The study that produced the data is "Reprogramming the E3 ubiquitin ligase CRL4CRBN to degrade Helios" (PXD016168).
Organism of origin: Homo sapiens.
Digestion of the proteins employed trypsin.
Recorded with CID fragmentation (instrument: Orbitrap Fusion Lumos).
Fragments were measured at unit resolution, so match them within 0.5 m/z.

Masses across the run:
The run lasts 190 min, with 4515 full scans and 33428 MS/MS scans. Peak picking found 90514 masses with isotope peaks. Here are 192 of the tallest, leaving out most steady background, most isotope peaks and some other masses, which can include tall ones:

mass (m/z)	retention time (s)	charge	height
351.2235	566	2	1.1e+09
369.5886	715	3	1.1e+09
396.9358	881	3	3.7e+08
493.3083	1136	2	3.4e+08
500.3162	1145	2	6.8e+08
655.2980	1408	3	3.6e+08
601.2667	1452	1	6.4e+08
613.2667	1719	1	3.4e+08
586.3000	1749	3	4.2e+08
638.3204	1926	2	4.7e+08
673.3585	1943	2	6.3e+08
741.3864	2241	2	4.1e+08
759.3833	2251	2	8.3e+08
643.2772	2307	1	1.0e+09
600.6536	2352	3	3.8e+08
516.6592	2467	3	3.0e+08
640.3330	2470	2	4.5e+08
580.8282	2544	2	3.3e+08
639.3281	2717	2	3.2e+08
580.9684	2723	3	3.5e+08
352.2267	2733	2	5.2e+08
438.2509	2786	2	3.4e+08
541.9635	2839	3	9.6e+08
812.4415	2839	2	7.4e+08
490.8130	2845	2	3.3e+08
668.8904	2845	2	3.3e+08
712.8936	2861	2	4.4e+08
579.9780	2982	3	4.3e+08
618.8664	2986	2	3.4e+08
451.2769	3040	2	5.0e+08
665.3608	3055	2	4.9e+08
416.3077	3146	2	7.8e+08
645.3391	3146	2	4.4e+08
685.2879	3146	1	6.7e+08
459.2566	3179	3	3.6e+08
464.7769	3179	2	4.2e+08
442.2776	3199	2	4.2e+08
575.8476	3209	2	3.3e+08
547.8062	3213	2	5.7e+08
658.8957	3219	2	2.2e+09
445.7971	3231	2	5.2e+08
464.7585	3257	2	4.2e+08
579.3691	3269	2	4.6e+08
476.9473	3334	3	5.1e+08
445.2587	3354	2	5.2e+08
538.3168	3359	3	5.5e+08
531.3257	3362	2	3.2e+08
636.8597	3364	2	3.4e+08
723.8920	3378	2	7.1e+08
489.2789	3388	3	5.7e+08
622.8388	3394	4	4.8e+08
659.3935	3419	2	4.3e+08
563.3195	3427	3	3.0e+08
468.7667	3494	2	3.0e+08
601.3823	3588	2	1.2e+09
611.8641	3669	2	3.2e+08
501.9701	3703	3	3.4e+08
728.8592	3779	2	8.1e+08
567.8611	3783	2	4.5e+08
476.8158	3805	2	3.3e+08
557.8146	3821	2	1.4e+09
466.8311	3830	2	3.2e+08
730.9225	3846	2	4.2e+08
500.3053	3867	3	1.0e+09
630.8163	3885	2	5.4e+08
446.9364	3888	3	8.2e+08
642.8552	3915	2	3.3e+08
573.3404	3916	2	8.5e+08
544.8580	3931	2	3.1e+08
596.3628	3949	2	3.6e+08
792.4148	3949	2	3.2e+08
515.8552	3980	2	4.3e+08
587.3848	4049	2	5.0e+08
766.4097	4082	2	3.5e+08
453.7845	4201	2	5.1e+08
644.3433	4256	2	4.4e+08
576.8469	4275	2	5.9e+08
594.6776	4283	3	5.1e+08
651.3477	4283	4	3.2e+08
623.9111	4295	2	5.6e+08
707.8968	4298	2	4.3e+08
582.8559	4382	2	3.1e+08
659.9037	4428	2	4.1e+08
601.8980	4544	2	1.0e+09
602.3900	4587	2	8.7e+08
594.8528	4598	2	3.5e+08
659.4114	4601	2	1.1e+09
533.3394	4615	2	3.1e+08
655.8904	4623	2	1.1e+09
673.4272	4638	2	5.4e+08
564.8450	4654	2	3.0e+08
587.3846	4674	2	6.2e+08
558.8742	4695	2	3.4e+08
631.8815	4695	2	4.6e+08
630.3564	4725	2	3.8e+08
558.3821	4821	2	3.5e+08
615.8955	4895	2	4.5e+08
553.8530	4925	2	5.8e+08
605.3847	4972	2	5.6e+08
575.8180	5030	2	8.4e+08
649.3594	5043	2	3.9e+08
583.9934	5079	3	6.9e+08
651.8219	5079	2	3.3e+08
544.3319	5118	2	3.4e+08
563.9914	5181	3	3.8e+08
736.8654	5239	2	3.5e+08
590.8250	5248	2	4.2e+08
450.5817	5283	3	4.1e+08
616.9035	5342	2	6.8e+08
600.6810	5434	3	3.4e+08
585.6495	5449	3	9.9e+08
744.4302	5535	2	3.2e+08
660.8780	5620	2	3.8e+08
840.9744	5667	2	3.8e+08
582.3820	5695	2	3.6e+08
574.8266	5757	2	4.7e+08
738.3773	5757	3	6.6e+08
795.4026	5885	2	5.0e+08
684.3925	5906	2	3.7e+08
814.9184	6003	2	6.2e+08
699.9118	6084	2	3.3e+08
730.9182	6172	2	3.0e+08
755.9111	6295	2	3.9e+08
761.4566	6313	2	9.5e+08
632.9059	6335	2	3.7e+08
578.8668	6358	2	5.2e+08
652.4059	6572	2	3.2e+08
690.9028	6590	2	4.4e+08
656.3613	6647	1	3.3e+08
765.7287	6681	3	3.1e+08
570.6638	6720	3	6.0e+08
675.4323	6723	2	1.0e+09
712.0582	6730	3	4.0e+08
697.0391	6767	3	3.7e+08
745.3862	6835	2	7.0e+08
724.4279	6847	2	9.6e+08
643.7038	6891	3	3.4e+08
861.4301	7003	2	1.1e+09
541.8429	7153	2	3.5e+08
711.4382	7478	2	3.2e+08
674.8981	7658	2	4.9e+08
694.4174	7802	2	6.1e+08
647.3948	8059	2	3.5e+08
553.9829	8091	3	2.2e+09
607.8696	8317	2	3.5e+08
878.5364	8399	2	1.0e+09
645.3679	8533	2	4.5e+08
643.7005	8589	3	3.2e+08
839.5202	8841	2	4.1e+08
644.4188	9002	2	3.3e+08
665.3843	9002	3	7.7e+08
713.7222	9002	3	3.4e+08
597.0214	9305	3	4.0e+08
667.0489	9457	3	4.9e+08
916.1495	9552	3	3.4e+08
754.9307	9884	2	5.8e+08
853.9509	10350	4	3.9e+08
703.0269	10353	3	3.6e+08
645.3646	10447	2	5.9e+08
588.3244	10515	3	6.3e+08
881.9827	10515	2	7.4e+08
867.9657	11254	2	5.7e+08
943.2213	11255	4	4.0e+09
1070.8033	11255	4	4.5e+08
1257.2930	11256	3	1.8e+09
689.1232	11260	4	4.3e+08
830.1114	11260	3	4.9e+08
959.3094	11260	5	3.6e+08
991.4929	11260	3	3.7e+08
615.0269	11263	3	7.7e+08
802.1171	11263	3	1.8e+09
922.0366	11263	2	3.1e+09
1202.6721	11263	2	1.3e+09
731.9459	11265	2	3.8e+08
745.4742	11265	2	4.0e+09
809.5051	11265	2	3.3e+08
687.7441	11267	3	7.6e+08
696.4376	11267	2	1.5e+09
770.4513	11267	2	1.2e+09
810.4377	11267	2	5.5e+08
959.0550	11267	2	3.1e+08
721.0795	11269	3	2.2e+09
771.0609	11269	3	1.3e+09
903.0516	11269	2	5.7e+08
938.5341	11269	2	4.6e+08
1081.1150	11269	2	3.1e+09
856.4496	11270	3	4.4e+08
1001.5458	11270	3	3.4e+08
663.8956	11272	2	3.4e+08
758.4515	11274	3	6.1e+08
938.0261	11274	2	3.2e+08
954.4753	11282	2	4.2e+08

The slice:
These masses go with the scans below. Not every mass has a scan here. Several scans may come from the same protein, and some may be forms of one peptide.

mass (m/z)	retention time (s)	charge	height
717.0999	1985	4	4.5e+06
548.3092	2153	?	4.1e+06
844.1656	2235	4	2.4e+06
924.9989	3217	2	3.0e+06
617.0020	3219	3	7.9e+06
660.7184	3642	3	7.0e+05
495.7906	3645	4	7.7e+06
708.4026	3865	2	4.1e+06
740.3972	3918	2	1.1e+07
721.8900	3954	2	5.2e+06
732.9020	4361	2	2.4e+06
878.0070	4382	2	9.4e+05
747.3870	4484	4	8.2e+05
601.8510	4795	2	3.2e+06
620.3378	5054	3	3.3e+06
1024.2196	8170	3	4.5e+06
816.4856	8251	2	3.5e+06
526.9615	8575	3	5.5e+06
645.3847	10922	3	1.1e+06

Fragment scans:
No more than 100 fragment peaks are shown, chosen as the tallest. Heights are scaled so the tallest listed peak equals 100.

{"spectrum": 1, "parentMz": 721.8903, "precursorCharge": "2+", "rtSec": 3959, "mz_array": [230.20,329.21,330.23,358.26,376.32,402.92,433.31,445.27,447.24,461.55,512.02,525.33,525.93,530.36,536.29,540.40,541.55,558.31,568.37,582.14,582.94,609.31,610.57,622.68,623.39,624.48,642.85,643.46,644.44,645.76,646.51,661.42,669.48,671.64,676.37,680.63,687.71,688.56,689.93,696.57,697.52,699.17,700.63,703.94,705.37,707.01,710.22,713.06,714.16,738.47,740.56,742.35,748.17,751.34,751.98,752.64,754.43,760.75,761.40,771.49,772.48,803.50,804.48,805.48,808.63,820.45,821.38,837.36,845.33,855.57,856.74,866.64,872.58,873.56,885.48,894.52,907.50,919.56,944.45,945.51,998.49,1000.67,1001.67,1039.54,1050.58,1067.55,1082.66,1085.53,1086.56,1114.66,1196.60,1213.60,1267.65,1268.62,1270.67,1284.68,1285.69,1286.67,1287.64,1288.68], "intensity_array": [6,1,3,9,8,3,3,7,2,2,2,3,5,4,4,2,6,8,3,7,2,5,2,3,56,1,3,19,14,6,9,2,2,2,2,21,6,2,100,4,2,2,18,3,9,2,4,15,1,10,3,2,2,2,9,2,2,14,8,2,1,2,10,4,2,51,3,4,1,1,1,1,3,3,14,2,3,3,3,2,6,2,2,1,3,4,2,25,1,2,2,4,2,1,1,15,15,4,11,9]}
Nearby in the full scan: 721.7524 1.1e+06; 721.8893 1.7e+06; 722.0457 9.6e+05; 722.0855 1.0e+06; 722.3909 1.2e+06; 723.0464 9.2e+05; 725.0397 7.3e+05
Matches:
1. (tmt)-QSLFDSC(cam)K(tmt) | 99%
Matched peaks: 330.23: a1; 358.26: b1; 376.32: y1; 445.27: b2; 530.36: a3; 536.29: y2; 540.40: b3-18; 558.31: b3; 623.39: y3; 624.48: y3 M+1; 705.37: b4; 713.06: prec-18(2+); 738.47: y4; 820.45: b5; 821.38: b5 M+1; 885.48: y5; 907.50: b6; 998.49: y6; 1050.58: b7-17; 1085.53: y7; 1086.56: y7 M+1

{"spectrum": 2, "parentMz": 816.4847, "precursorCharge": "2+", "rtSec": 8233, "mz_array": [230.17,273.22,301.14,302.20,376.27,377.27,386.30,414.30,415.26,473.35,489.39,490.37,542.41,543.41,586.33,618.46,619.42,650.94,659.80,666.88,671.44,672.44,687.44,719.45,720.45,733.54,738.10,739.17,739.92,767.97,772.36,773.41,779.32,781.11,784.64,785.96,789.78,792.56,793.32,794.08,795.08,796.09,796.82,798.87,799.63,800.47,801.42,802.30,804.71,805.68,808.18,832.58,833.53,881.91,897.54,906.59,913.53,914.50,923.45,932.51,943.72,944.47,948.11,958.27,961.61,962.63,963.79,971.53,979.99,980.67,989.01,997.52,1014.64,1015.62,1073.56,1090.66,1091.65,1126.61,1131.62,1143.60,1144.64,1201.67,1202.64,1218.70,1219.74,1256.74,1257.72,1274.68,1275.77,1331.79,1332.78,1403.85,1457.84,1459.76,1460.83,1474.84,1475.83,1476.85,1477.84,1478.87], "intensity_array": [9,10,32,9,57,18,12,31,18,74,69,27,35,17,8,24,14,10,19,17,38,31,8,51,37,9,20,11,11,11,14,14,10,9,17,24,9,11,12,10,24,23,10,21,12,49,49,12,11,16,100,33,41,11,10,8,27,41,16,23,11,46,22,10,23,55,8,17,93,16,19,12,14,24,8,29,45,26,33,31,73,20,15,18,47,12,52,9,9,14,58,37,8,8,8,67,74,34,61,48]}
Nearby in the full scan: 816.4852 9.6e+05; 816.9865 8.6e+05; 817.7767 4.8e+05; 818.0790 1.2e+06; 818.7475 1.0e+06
Matches:
1. (tmt)-ALQEELTELK(tmt) | 99%
Matched peaks: 273.22: a1; 301.14: b1; 376.27: y1; 377.27: y1 M+1; 386.30: a2; 414.30: b2; 489.39: y2; 490.37: y2 M+1; 542.41: b3; 618.46: y3; 671.44: b4; 719.45: y4; 800.47: b5; 832.58: y5; 913.53: b6; 961.61: y6; 997.52: b7-17; 1014.64: b7; 1073.56: y7-17; 1090.66: y7; 1126.61: b8-17; 1143.60: b8; 1201.67: y8-17; 1202.64: y8-17 M+1; 1218.70: y8; 1256.74: b9; 1331.79: y9

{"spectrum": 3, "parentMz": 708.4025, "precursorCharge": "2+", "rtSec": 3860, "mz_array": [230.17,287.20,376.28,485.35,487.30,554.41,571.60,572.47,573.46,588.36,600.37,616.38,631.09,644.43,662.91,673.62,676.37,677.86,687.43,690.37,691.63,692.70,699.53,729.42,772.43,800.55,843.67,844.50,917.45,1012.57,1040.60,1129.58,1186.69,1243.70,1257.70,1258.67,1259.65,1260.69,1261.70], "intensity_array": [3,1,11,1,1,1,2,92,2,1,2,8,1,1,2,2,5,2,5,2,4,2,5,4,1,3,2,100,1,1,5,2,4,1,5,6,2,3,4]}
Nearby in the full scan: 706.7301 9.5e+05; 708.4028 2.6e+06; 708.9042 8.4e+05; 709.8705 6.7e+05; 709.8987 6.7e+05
Matches:
1. (tmt)-PC(cam)EIDPVK(tmt) | 99%
Matched peaks: 376.28: y1; 487.30: b2; 554.41: y3-18; 572.47: y3; 573.46: y3 M+1; 588.36: a3; 616.38: b3; 687.43: y4; 699.53: prec-18(2+); 729.42: b4; 800.55: y5; 844.50: b5; 1040.60: b7

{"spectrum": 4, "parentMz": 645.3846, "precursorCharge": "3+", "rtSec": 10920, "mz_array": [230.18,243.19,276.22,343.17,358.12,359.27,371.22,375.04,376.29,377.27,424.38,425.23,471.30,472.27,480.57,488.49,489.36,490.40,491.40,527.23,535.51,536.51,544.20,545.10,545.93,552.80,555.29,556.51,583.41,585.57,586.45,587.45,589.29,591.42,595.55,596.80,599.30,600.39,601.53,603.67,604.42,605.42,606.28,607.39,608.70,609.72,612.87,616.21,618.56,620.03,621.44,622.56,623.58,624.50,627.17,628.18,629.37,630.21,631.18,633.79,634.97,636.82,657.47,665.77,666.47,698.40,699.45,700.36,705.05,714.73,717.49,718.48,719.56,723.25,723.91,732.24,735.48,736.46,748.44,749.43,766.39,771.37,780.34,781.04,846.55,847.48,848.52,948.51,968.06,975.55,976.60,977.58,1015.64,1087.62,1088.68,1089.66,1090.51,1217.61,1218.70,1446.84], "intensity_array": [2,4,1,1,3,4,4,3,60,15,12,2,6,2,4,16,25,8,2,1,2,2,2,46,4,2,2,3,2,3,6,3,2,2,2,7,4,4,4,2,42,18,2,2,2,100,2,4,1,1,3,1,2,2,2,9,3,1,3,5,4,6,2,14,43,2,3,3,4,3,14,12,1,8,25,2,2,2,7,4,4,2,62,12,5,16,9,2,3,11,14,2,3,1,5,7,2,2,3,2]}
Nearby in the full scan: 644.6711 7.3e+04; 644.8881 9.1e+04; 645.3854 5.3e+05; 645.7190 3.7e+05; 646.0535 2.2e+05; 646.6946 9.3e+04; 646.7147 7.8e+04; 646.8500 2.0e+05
Matches:
1. (tmt)-QLNYVQLEIDIK(tmt) | 99%
Matched peaks: 376.29: y1; 377.27: y1 M+1; 488.49: b6(2+); 489.36: y2; 490.40: y2 M+1; 545.10: b7(2+); 586.45: y3-18; 604.42: y3; 605.42: y3 M+1; 609.72: b8(2+); 665.77: b9(2+); 699.45: y4-18; 717.49: y4; 723.25: b10(2+) or y10-18(2+); 748.44: b4; 780.34: b11(2+); 846.55: y5; 847.48: b5; 848.52: b5 M+1; 975.55: b6; 1088.68: b7; 1217.61: b8

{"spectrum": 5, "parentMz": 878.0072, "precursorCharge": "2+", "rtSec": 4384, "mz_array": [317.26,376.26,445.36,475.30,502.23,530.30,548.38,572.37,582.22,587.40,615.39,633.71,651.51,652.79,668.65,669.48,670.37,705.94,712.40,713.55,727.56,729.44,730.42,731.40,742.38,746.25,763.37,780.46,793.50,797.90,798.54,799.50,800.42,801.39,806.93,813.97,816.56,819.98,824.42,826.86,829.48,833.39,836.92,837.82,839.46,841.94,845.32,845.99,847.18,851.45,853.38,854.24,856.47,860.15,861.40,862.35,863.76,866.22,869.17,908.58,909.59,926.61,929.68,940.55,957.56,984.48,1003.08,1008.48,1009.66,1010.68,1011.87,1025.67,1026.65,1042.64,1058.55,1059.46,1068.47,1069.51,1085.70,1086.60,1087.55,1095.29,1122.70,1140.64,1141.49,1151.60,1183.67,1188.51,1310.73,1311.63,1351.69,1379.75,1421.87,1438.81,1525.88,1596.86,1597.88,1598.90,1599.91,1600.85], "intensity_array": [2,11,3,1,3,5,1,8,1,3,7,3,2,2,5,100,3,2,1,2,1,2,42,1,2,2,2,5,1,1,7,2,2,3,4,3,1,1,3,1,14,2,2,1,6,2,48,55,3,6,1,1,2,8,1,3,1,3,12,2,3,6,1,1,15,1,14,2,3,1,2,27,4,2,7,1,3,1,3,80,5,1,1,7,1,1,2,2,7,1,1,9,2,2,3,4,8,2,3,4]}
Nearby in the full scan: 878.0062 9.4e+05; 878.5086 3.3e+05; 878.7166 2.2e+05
Matches:
1. (tmt)-SQGLDVQEPPVK(tmt) | 99%
Matched peaks: 376.26: y1; 445.36: b2; 502.23: b3; 572.37: y3; 587.40: a4; 615.39: b4; 669.48: y4; 670.37: y4 M+1; 730.42: b5; 731.40: b5 M+1; 780.46: y5-18; 798.54: y5; 799.50: y5 M+1; 829.48: b6; 869.17: prec-18(2+); 909.59: y6-17; 926.61: y6; 957.56: b7; 1025.67: y7; 1026.65: y7 M+1; 1058.55: a8; 1086.60: b8; 1087.55: b8 M+1; 1140.64: y8; 1141.49: y8 M+1; 1183.67: b9; 1310.73: y10; 1311.63: y10 M+1; 1379.75: b11

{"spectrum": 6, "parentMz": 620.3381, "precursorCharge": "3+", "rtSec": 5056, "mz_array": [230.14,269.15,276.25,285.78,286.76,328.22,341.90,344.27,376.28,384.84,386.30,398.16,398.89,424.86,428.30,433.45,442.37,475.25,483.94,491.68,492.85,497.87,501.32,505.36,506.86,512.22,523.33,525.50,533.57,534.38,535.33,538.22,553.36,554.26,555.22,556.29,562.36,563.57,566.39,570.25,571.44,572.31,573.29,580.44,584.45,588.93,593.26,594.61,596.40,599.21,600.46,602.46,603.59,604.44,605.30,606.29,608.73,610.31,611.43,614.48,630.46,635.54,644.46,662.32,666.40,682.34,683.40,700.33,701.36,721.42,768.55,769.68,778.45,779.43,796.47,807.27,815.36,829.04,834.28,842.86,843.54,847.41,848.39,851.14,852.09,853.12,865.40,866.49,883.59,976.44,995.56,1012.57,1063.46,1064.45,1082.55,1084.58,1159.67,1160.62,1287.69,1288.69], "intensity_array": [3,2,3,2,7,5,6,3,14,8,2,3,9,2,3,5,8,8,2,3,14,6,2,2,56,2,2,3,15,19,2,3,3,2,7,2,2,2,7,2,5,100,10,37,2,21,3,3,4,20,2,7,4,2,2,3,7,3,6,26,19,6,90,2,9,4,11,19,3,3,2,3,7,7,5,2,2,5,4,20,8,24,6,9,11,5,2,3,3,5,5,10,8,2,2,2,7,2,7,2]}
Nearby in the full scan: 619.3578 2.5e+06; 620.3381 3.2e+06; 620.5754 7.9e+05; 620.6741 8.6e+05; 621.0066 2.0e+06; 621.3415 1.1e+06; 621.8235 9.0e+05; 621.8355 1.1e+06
Matches:
1. (tmt)-RPSLLSEFQPGNER | 99%
Matched peaks: 386.30: b1; 398.89: b5(2+); 475.25: y4; 506.86: b7(2+); 553.36: b3-17; 555.22: y5-17; 556.29: y5-17 M+1; 570.25: b3; 572.31: y5; 573.29: y5 M+1; 580.44: b8(2+); 588.93: y10(2+); 614.48: prec-18(3+); 644.46: b9(2+); 666.40: b4-17; 682.34: y6-18; 683.40: b4; 700.33: y6; 701.36: y6 M+1; 721.42: b11(2+); 796.47: b5; 842.86: b13(2+); 847.41: y7; 848.39: y7 M+1; 866.49: b6-17; 883.59: b6; 976.44: y8; 1012.57: b7; 1063.46: y9; 1064.45: y9 M+1; 1159.67: b8; 1160.62: b8 M+1; 1287.69: b9; 1288.69: b9 M+1

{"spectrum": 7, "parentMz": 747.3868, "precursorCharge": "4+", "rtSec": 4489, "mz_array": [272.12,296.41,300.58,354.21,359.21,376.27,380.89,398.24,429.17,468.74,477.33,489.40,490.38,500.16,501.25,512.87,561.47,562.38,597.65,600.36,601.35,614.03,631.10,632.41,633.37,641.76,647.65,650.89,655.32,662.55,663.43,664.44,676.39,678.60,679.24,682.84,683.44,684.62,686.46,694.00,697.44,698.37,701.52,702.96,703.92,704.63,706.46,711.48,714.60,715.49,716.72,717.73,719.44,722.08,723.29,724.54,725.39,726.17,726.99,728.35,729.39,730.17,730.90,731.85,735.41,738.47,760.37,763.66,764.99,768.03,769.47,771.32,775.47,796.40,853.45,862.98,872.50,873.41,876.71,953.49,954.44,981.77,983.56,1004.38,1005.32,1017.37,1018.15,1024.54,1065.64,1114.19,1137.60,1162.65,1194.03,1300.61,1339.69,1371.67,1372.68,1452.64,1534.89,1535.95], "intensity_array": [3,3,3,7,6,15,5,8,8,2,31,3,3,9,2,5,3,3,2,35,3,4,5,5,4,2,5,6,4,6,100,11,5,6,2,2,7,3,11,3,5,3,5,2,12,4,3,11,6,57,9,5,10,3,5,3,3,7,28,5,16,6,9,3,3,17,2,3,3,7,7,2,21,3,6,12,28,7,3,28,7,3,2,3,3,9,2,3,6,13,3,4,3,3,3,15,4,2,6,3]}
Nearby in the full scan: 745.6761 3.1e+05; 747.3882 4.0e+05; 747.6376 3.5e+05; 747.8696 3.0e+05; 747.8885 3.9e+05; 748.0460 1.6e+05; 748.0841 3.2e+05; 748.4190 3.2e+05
Matches:
1. (tmt)-PAPPAPPPPQNLQPESDAPQQPGSSPR | 99%
Matched peaks: 272.12: y2; 359.21: y3; 398.24: b2; 477.33: y9(2+) or b3-18; 600.36: y6; 601.35: y6 M+1; 663.43: b5; 664.44: b5 M+1; 703.92: b12(2+); 711.48: y7-17; 726.99: y14(2+); 728.35: y7; 760.37: b6; 953.49: y9; 1017.37: y19(2+) or b18(2+); 1024.54: y10; 1065.64: y20(2+); 1114.19: y21(2+); 1452.64: y14; 1534.89: b13; 1535.95: b13 M+1

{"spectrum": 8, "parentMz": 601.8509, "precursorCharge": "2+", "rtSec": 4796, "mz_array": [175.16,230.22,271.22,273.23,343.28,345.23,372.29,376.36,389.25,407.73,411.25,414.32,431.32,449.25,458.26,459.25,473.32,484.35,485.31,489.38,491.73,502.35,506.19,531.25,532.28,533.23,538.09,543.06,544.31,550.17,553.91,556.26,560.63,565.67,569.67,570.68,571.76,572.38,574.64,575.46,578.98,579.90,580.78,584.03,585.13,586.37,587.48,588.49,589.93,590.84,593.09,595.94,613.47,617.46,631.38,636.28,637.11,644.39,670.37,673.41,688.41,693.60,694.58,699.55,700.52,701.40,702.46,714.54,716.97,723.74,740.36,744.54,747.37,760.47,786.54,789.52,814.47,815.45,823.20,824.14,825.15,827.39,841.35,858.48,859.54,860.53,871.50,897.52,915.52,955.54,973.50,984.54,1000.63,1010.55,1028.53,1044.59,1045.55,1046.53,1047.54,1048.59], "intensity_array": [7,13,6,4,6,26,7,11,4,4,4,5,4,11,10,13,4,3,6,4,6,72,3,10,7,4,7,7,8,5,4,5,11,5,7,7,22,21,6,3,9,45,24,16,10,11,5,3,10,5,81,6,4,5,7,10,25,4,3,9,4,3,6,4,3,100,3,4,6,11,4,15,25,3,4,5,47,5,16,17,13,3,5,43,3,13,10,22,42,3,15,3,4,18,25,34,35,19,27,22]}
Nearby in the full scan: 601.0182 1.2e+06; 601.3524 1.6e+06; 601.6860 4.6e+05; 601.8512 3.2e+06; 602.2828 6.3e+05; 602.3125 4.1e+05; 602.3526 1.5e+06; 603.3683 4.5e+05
Matches:
1. (tmt)-DNLELTLR | 99%
Matched peaks: 175.16: y1; 271.22: y2-17; 345.23: b1; 372.29: y3-17; 389.25: y3; 431.32: a2; 459.25: b2; 484.35: y4-18; 485.31: y4-17; 502.35: y4; 544.31: a3; 572.38: b3; 593.09: prec-18(2+); 613.47: y5-18; 631.38: y5; 673.41: a4; 701.40: b4; 702.46: b4 M+1; 744.54: y6; 814.47: b5; 815.45: b5 M+1; 858.48: y7; 859.54: y7 M+1; 897.52: b6-18; 915.52: b6; 1000.63: a7; 1010.55: b7-18; 1028.53: b7

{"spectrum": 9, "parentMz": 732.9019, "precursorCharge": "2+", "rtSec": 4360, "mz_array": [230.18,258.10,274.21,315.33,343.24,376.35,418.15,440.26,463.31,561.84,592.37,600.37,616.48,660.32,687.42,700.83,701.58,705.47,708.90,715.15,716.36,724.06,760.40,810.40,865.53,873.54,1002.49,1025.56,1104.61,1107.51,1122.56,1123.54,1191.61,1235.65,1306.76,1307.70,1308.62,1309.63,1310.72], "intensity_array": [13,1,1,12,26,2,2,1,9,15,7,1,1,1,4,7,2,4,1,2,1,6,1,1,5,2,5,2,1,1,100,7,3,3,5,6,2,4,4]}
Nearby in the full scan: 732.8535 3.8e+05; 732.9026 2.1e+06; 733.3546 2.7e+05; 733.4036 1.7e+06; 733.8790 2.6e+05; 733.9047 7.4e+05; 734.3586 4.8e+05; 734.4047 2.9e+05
Matches:
1. (tmt)-IPC(cam)C(cam)IESK(tmt) | 99%
Matched peaks: 315.33: a1; 343.24: b1; 463.31: y2; 561.84: y7(2+); 592.37: y3; 600.37: b3; 687.42: y4-18; 705.47: y4; 724.06: prec-18(2+); 760.40: b4; 865.53: y5; 1002.49: b6; 1025.56: y6; 1104.61: y7-18; 1122.56: y7; 1123.54: y7 M+1

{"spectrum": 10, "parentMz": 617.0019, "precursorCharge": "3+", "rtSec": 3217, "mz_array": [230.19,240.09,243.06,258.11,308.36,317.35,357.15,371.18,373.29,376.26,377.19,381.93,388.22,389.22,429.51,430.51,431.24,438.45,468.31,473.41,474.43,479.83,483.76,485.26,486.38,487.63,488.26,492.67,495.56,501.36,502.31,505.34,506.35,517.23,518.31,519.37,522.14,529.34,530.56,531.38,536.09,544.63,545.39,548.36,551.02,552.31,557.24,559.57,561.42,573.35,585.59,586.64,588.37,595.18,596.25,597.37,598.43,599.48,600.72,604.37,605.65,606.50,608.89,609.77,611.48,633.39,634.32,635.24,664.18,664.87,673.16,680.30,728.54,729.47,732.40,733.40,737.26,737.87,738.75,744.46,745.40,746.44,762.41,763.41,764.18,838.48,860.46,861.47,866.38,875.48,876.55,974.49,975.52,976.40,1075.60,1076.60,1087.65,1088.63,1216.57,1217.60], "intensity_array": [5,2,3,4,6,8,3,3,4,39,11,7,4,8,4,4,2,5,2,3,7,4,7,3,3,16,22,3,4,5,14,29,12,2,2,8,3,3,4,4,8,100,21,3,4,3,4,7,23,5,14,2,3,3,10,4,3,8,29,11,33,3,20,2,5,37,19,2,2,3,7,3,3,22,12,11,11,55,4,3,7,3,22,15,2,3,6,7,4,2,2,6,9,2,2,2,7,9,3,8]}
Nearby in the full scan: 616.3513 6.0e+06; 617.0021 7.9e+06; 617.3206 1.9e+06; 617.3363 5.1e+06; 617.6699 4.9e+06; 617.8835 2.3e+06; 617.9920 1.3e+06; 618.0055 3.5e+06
Matches:
1. (tmt)-C(cam)TIQQNLEQEK(tmt) | 99%
Matched peaks: 317.35: y3(2+); 376.26: y1; 377.19: y1 M+1; 438.45: y5(2+); 487.63: b6(2+); 505.34: y2; 506.35: y2 M+1; 544.63: b7(2+); 604.37: b3; 608.89: b8(2+); 633.39: y3; 634.32: y3 M+1; 732.40: b4; 737.26: b10(2+); 744.46: y4-18; 745.40: y4-17; 746.44: y4-17 M+1; 762.41: y4; 860.46: b5; 875.48: y5; 974.49: b6; 1087.65: b7; 1216.57: b8

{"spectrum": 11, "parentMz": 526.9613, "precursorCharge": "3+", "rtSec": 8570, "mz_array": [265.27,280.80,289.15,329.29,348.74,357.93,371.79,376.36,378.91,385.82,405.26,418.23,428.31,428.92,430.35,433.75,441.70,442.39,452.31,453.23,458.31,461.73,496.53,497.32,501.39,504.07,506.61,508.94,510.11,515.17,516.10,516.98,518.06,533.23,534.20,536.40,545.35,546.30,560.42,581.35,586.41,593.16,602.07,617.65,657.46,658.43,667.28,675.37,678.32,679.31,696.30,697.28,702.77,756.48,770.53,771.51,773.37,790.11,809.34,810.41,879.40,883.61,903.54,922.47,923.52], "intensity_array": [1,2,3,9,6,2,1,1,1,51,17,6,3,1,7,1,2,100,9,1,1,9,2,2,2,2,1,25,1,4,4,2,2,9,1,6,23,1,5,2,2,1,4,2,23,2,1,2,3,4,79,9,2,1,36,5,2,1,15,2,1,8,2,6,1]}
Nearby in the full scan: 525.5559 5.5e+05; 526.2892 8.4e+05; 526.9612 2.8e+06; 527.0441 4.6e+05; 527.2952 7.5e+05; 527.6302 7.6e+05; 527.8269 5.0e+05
Matches:
1. (tmt)-SIVQIIYDENR | 50%
2. (tmt)-SLVQIIYDENR | 50%
The I/L forms fit the peaks equally well.
Matched peaks for the leading candidate: 289.15: y2; 329.29: b4(2+); 348.74: y5(2+); 385.82: b5(2+); 405.26: y6(2+); 418.23: y3; 430.35: b2; 442.39: b6(2+); 461.73: y7(2+); 533.23: y4; 534.20: y4 M+1; 657.46: b4; 658.43: b4 M+1; 678.32: y5-18; 679.31: y5-17; 696.30: y5; 697.28: y5 M+1; 770.53: b5; 771.51: b5 M+1; 809.34: y6; 810.41: y6 M+1; 883.61: b6; 922.47: y7; 923.52: y7 M+1

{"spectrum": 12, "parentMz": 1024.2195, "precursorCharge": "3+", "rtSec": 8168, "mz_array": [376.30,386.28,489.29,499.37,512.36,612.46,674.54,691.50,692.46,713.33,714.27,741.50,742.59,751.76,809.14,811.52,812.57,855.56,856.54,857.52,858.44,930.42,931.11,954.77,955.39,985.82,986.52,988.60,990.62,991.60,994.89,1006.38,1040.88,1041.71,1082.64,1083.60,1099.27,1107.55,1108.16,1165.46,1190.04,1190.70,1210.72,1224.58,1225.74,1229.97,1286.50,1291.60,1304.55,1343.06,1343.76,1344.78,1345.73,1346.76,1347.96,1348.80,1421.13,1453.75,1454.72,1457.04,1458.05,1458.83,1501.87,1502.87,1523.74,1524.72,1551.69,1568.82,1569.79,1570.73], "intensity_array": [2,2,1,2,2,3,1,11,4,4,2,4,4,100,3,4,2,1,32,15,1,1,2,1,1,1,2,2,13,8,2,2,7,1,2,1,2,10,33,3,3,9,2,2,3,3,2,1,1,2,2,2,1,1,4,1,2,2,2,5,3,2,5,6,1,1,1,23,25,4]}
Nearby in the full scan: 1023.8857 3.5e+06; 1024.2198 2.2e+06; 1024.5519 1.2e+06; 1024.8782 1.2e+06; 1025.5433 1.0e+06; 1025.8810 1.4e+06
Matches:
1. (tmt)-GVLLEDPEQGGEDPGK(tmt)PSDAMLK(tmt) picked at isotope +1 | 98%
Matched peaks: 499.37: b3; 612.46: b4; 691.50: y4; 692.46: y4 M+1; 741.50: b5; 751.76: y10(2+); 809.14: y11(2+); 856.54: b6; 857.52: b6 M+1; 990.62: y7; 991.60: y7 M+1; 1040.88: b16(2+); 1082.64: b8; 1083.60: b8 M+1; 1107.55: y17(2+); 1190.04: b19(2+); 1225.74: b20(2+); 1286.50: y20(2+); 1453.75: b12; 1454.72: b12 M+1; 1501.87: y10; 1502.87: y10 M+1; 1568.82: b13; 1569.79: b13 M+1

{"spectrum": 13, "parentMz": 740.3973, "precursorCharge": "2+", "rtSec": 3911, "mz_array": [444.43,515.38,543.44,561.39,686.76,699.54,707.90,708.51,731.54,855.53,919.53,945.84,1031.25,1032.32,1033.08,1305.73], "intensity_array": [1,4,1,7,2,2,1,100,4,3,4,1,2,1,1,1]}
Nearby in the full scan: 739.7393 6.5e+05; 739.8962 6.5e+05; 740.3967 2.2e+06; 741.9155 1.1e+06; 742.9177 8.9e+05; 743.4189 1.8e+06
Matches:
1. (tmt)-TIVM(ox)NDC(cam)IIR | 90%
Matched peaks: 444.43: b2; 515.38: a3; 561.39: y4; 731.54: prec-18(2+); 1305.73: b9

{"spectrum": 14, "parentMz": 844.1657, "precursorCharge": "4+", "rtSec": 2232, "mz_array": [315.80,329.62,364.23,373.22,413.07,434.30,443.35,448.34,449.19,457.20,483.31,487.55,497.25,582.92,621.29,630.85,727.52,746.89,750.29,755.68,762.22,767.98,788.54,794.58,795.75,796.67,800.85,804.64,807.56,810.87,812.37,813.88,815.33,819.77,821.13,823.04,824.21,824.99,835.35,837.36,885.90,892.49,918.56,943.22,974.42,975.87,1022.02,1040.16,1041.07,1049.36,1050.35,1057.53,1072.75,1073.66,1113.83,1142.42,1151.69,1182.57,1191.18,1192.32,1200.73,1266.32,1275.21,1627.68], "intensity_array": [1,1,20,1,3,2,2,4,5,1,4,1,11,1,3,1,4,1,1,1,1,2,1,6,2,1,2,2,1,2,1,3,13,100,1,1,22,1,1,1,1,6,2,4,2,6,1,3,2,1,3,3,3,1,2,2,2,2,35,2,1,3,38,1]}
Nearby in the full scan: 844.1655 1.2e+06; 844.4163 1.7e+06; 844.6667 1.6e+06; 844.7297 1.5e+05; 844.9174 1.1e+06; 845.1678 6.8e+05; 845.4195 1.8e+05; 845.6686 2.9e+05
Matches:
1. (tmt)-AK(tmt)S(ph)PAPGLASGDRPPSVSSVHSEGDC(cam)NR | 95%
Matched peaks: 364.23: b3-98(2+); 448.34: b5-98(2+); 449.19: y3; 497.25: b5(2+) or b6-98(2+); 621.29: y5; 727.52: b3-98; 794.58: y23(3+); 813.88: b21-98(3+); 819.77: prec-98(4+); 892.49: y16(2+); 918.56: b23(3+); 943.22: b25-98(3+); 974.42: y8; 1057.53: y20(2+); 1072.75: b6-18; 1073.66: b6-18 M+1; 1151.69: b20-98(2+); 1191.18: y23(2+); 1266.32: y25-18(2+); 1275.21: y25(2+)

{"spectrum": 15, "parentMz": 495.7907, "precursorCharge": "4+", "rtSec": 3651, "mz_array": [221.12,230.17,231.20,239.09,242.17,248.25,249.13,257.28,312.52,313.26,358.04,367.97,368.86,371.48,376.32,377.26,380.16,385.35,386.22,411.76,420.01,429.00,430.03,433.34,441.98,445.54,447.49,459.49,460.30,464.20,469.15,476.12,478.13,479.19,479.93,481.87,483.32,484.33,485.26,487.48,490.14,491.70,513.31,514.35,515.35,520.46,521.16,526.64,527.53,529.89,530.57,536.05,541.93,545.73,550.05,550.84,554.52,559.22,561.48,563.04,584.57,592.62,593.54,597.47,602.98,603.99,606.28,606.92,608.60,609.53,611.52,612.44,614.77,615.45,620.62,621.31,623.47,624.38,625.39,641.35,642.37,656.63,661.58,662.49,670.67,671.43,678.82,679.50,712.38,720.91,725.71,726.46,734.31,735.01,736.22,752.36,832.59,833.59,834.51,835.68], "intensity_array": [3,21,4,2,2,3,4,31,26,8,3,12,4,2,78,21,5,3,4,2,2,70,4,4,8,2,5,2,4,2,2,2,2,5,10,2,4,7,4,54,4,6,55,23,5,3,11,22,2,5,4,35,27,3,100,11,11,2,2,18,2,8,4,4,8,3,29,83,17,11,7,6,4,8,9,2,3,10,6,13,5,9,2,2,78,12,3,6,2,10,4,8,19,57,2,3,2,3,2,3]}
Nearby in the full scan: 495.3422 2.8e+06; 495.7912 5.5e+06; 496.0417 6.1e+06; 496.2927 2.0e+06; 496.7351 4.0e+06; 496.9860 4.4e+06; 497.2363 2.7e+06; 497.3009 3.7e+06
Matches:
1. (tmt)-RQNLDEILQQHK(tmt) | 99%
Matched peaks: 257.28: y2(2+); 376.32: y1; 377.26: y1 M+1; 386.22: b1; 429.00: b5(2+); 441.98: y5(2+); 513.31: y2; 536.05: b11(3+); 550.05: b7(2+); 563.04: y7(2+); 606.28: b8(2+); 620.62: y8(2+); 624.38: y3-17; 641.35: y3; 642.37: y3 M+1; 670.67: b9(2+); 734.31: b10(2+) or y10(2+)

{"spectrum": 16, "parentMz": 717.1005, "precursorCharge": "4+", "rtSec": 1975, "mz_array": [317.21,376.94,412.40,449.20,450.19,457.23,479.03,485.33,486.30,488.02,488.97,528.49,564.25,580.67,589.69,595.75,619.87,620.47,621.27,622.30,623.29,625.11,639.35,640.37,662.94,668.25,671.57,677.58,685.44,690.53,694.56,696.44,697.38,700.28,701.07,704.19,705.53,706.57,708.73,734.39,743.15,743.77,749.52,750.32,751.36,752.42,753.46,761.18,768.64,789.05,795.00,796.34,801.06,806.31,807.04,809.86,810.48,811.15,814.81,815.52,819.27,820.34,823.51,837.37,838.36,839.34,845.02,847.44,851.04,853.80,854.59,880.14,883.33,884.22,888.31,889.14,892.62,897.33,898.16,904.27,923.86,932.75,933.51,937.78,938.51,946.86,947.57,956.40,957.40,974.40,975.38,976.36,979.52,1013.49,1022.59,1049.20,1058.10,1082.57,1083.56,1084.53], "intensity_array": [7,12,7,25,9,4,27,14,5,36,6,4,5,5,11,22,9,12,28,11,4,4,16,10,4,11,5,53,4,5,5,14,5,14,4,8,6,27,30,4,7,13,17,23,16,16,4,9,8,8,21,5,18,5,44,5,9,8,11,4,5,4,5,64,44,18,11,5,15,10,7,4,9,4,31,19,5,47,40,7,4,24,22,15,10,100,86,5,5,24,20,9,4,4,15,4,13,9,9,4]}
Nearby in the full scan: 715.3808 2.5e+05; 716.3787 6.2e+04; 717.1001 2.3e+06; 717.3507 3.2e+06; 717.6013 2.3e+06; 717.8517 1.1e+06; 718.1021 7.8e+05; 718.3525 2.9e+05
Against scan 14, the neutral mass is about 508.26 Da lighter. The peaks in common include that scan's y3, y5 and y8.
Matches:
1. (tmt)-SPAPGLASGDRPPSVSSVHSEGDC(cam)NR | 99%
Matched peaks: 317.21: b1; 449.20: y3; 450.19: y3 M+1; 485.33: b3; 486.30: b3 M+1; 488.02: y8(2+); 564.25: y4; 619.87: b11(2+); 621.27: y5; 622.30: y5 M+1; 639.35: b5; 750.32: y6; 752.42: b6; 753.46: b6 M+1; 823.51: b7; 837.37: y7; 838.36: y7 M+1; 897.33: b17(2+); 946.86: b18(2+); 956.40: y8-18; 957.40: y8-17; 974.40: y8; 1082.57: b10

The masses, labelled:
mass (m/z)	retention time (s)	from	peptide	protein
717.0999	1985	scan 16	(tmt)-SPAPGLASGDRPPSVSSVHSEGDC(cam)NR	NCOR2
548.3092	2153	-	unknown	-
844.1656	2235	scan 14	(tmt)-AK(tmt)S(ph)PAPGLASGDRPPSVSSVHSEGDC(cam)NR	NCOR2
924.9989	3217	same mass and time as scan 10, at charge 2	(tmt)-C(cam)TIQQNLEQEK(tmt)	CEP152
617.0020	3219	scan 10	(tmt)-C(cam)TIQQNLEQEK(tmt)	CEP152
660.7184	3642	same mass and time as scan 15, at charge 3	(tmt)-RQNLDEILQQHK(tmt)	NCOR2
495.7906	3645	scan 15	(tmt)-RQNLDEILQQHK(tmt)	NCOR2
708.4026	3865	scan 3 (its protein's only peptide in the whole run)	(tmt)-PC(cam)EIDPVK(tmt)	RASA3 (rests on one peptide)
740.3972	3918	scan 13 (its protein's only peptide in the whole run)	(tmt)-TIVM(ox)NDC(cam)IIR	DCTN5 (rests on one peptide)
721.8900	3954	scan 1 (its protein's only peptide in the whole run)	(tmt)-QSLFDSC(cam)K(tmt)	SLC15A4 (rests on one peptide)
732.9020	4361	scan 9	(tmt)-IPC(cam)C(cam)IESK(tmt)	CEP152
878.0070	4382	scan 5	(tmt)-SQGLDVQEPPVK(tmt)	CEP152
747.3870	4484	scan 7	(tmt)-PAPPAPPPPQNLQPESDAPQQPGSSPR	NCOR2
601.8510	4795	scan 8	(tmt)-DNLELTLR	CEP152
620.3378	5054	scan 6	(tmt)-RPSLLSEFQPGNER	NCOR2
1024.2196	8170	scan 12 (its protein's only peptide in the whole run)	(tmt)-GVLLEDPEQGGEDPGK(tmt)PSDAMLK(tmt) picked at isotope +1	PHACTR4 (rests on one peptide)
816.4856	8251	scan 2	(tmt)-ALQEELTELK(tmt)	CEP152
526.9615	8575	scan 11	(tmt)-SIVQIIYDENR (I or L uncertain)	NCOR2 (or a close relative)
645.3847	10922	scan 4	(tmt)-QLNYVQLEIDIK(tmt)	TWF1

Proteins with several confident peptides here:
- Scans 2, 5, 8, 9 and 10: 5 peptides of Centrosomal protein of 152 kDa (CEP152, O94986). These scans cover residues 469-478, 741-748, 818-828, 1388-1395 and 1552-1563 of its 1710 residues.
- Scans 6, 7, 11, 14, 15 and 16: 6 peptides of Nuclear receptor corepressor 2 (NCOR2, Q9Y618). These scans cover residues 65-78, 225-235, 659-670, 994-1020 and 2411-2438 of its 2514 residues. 1 of the peptides could also come from a close relative.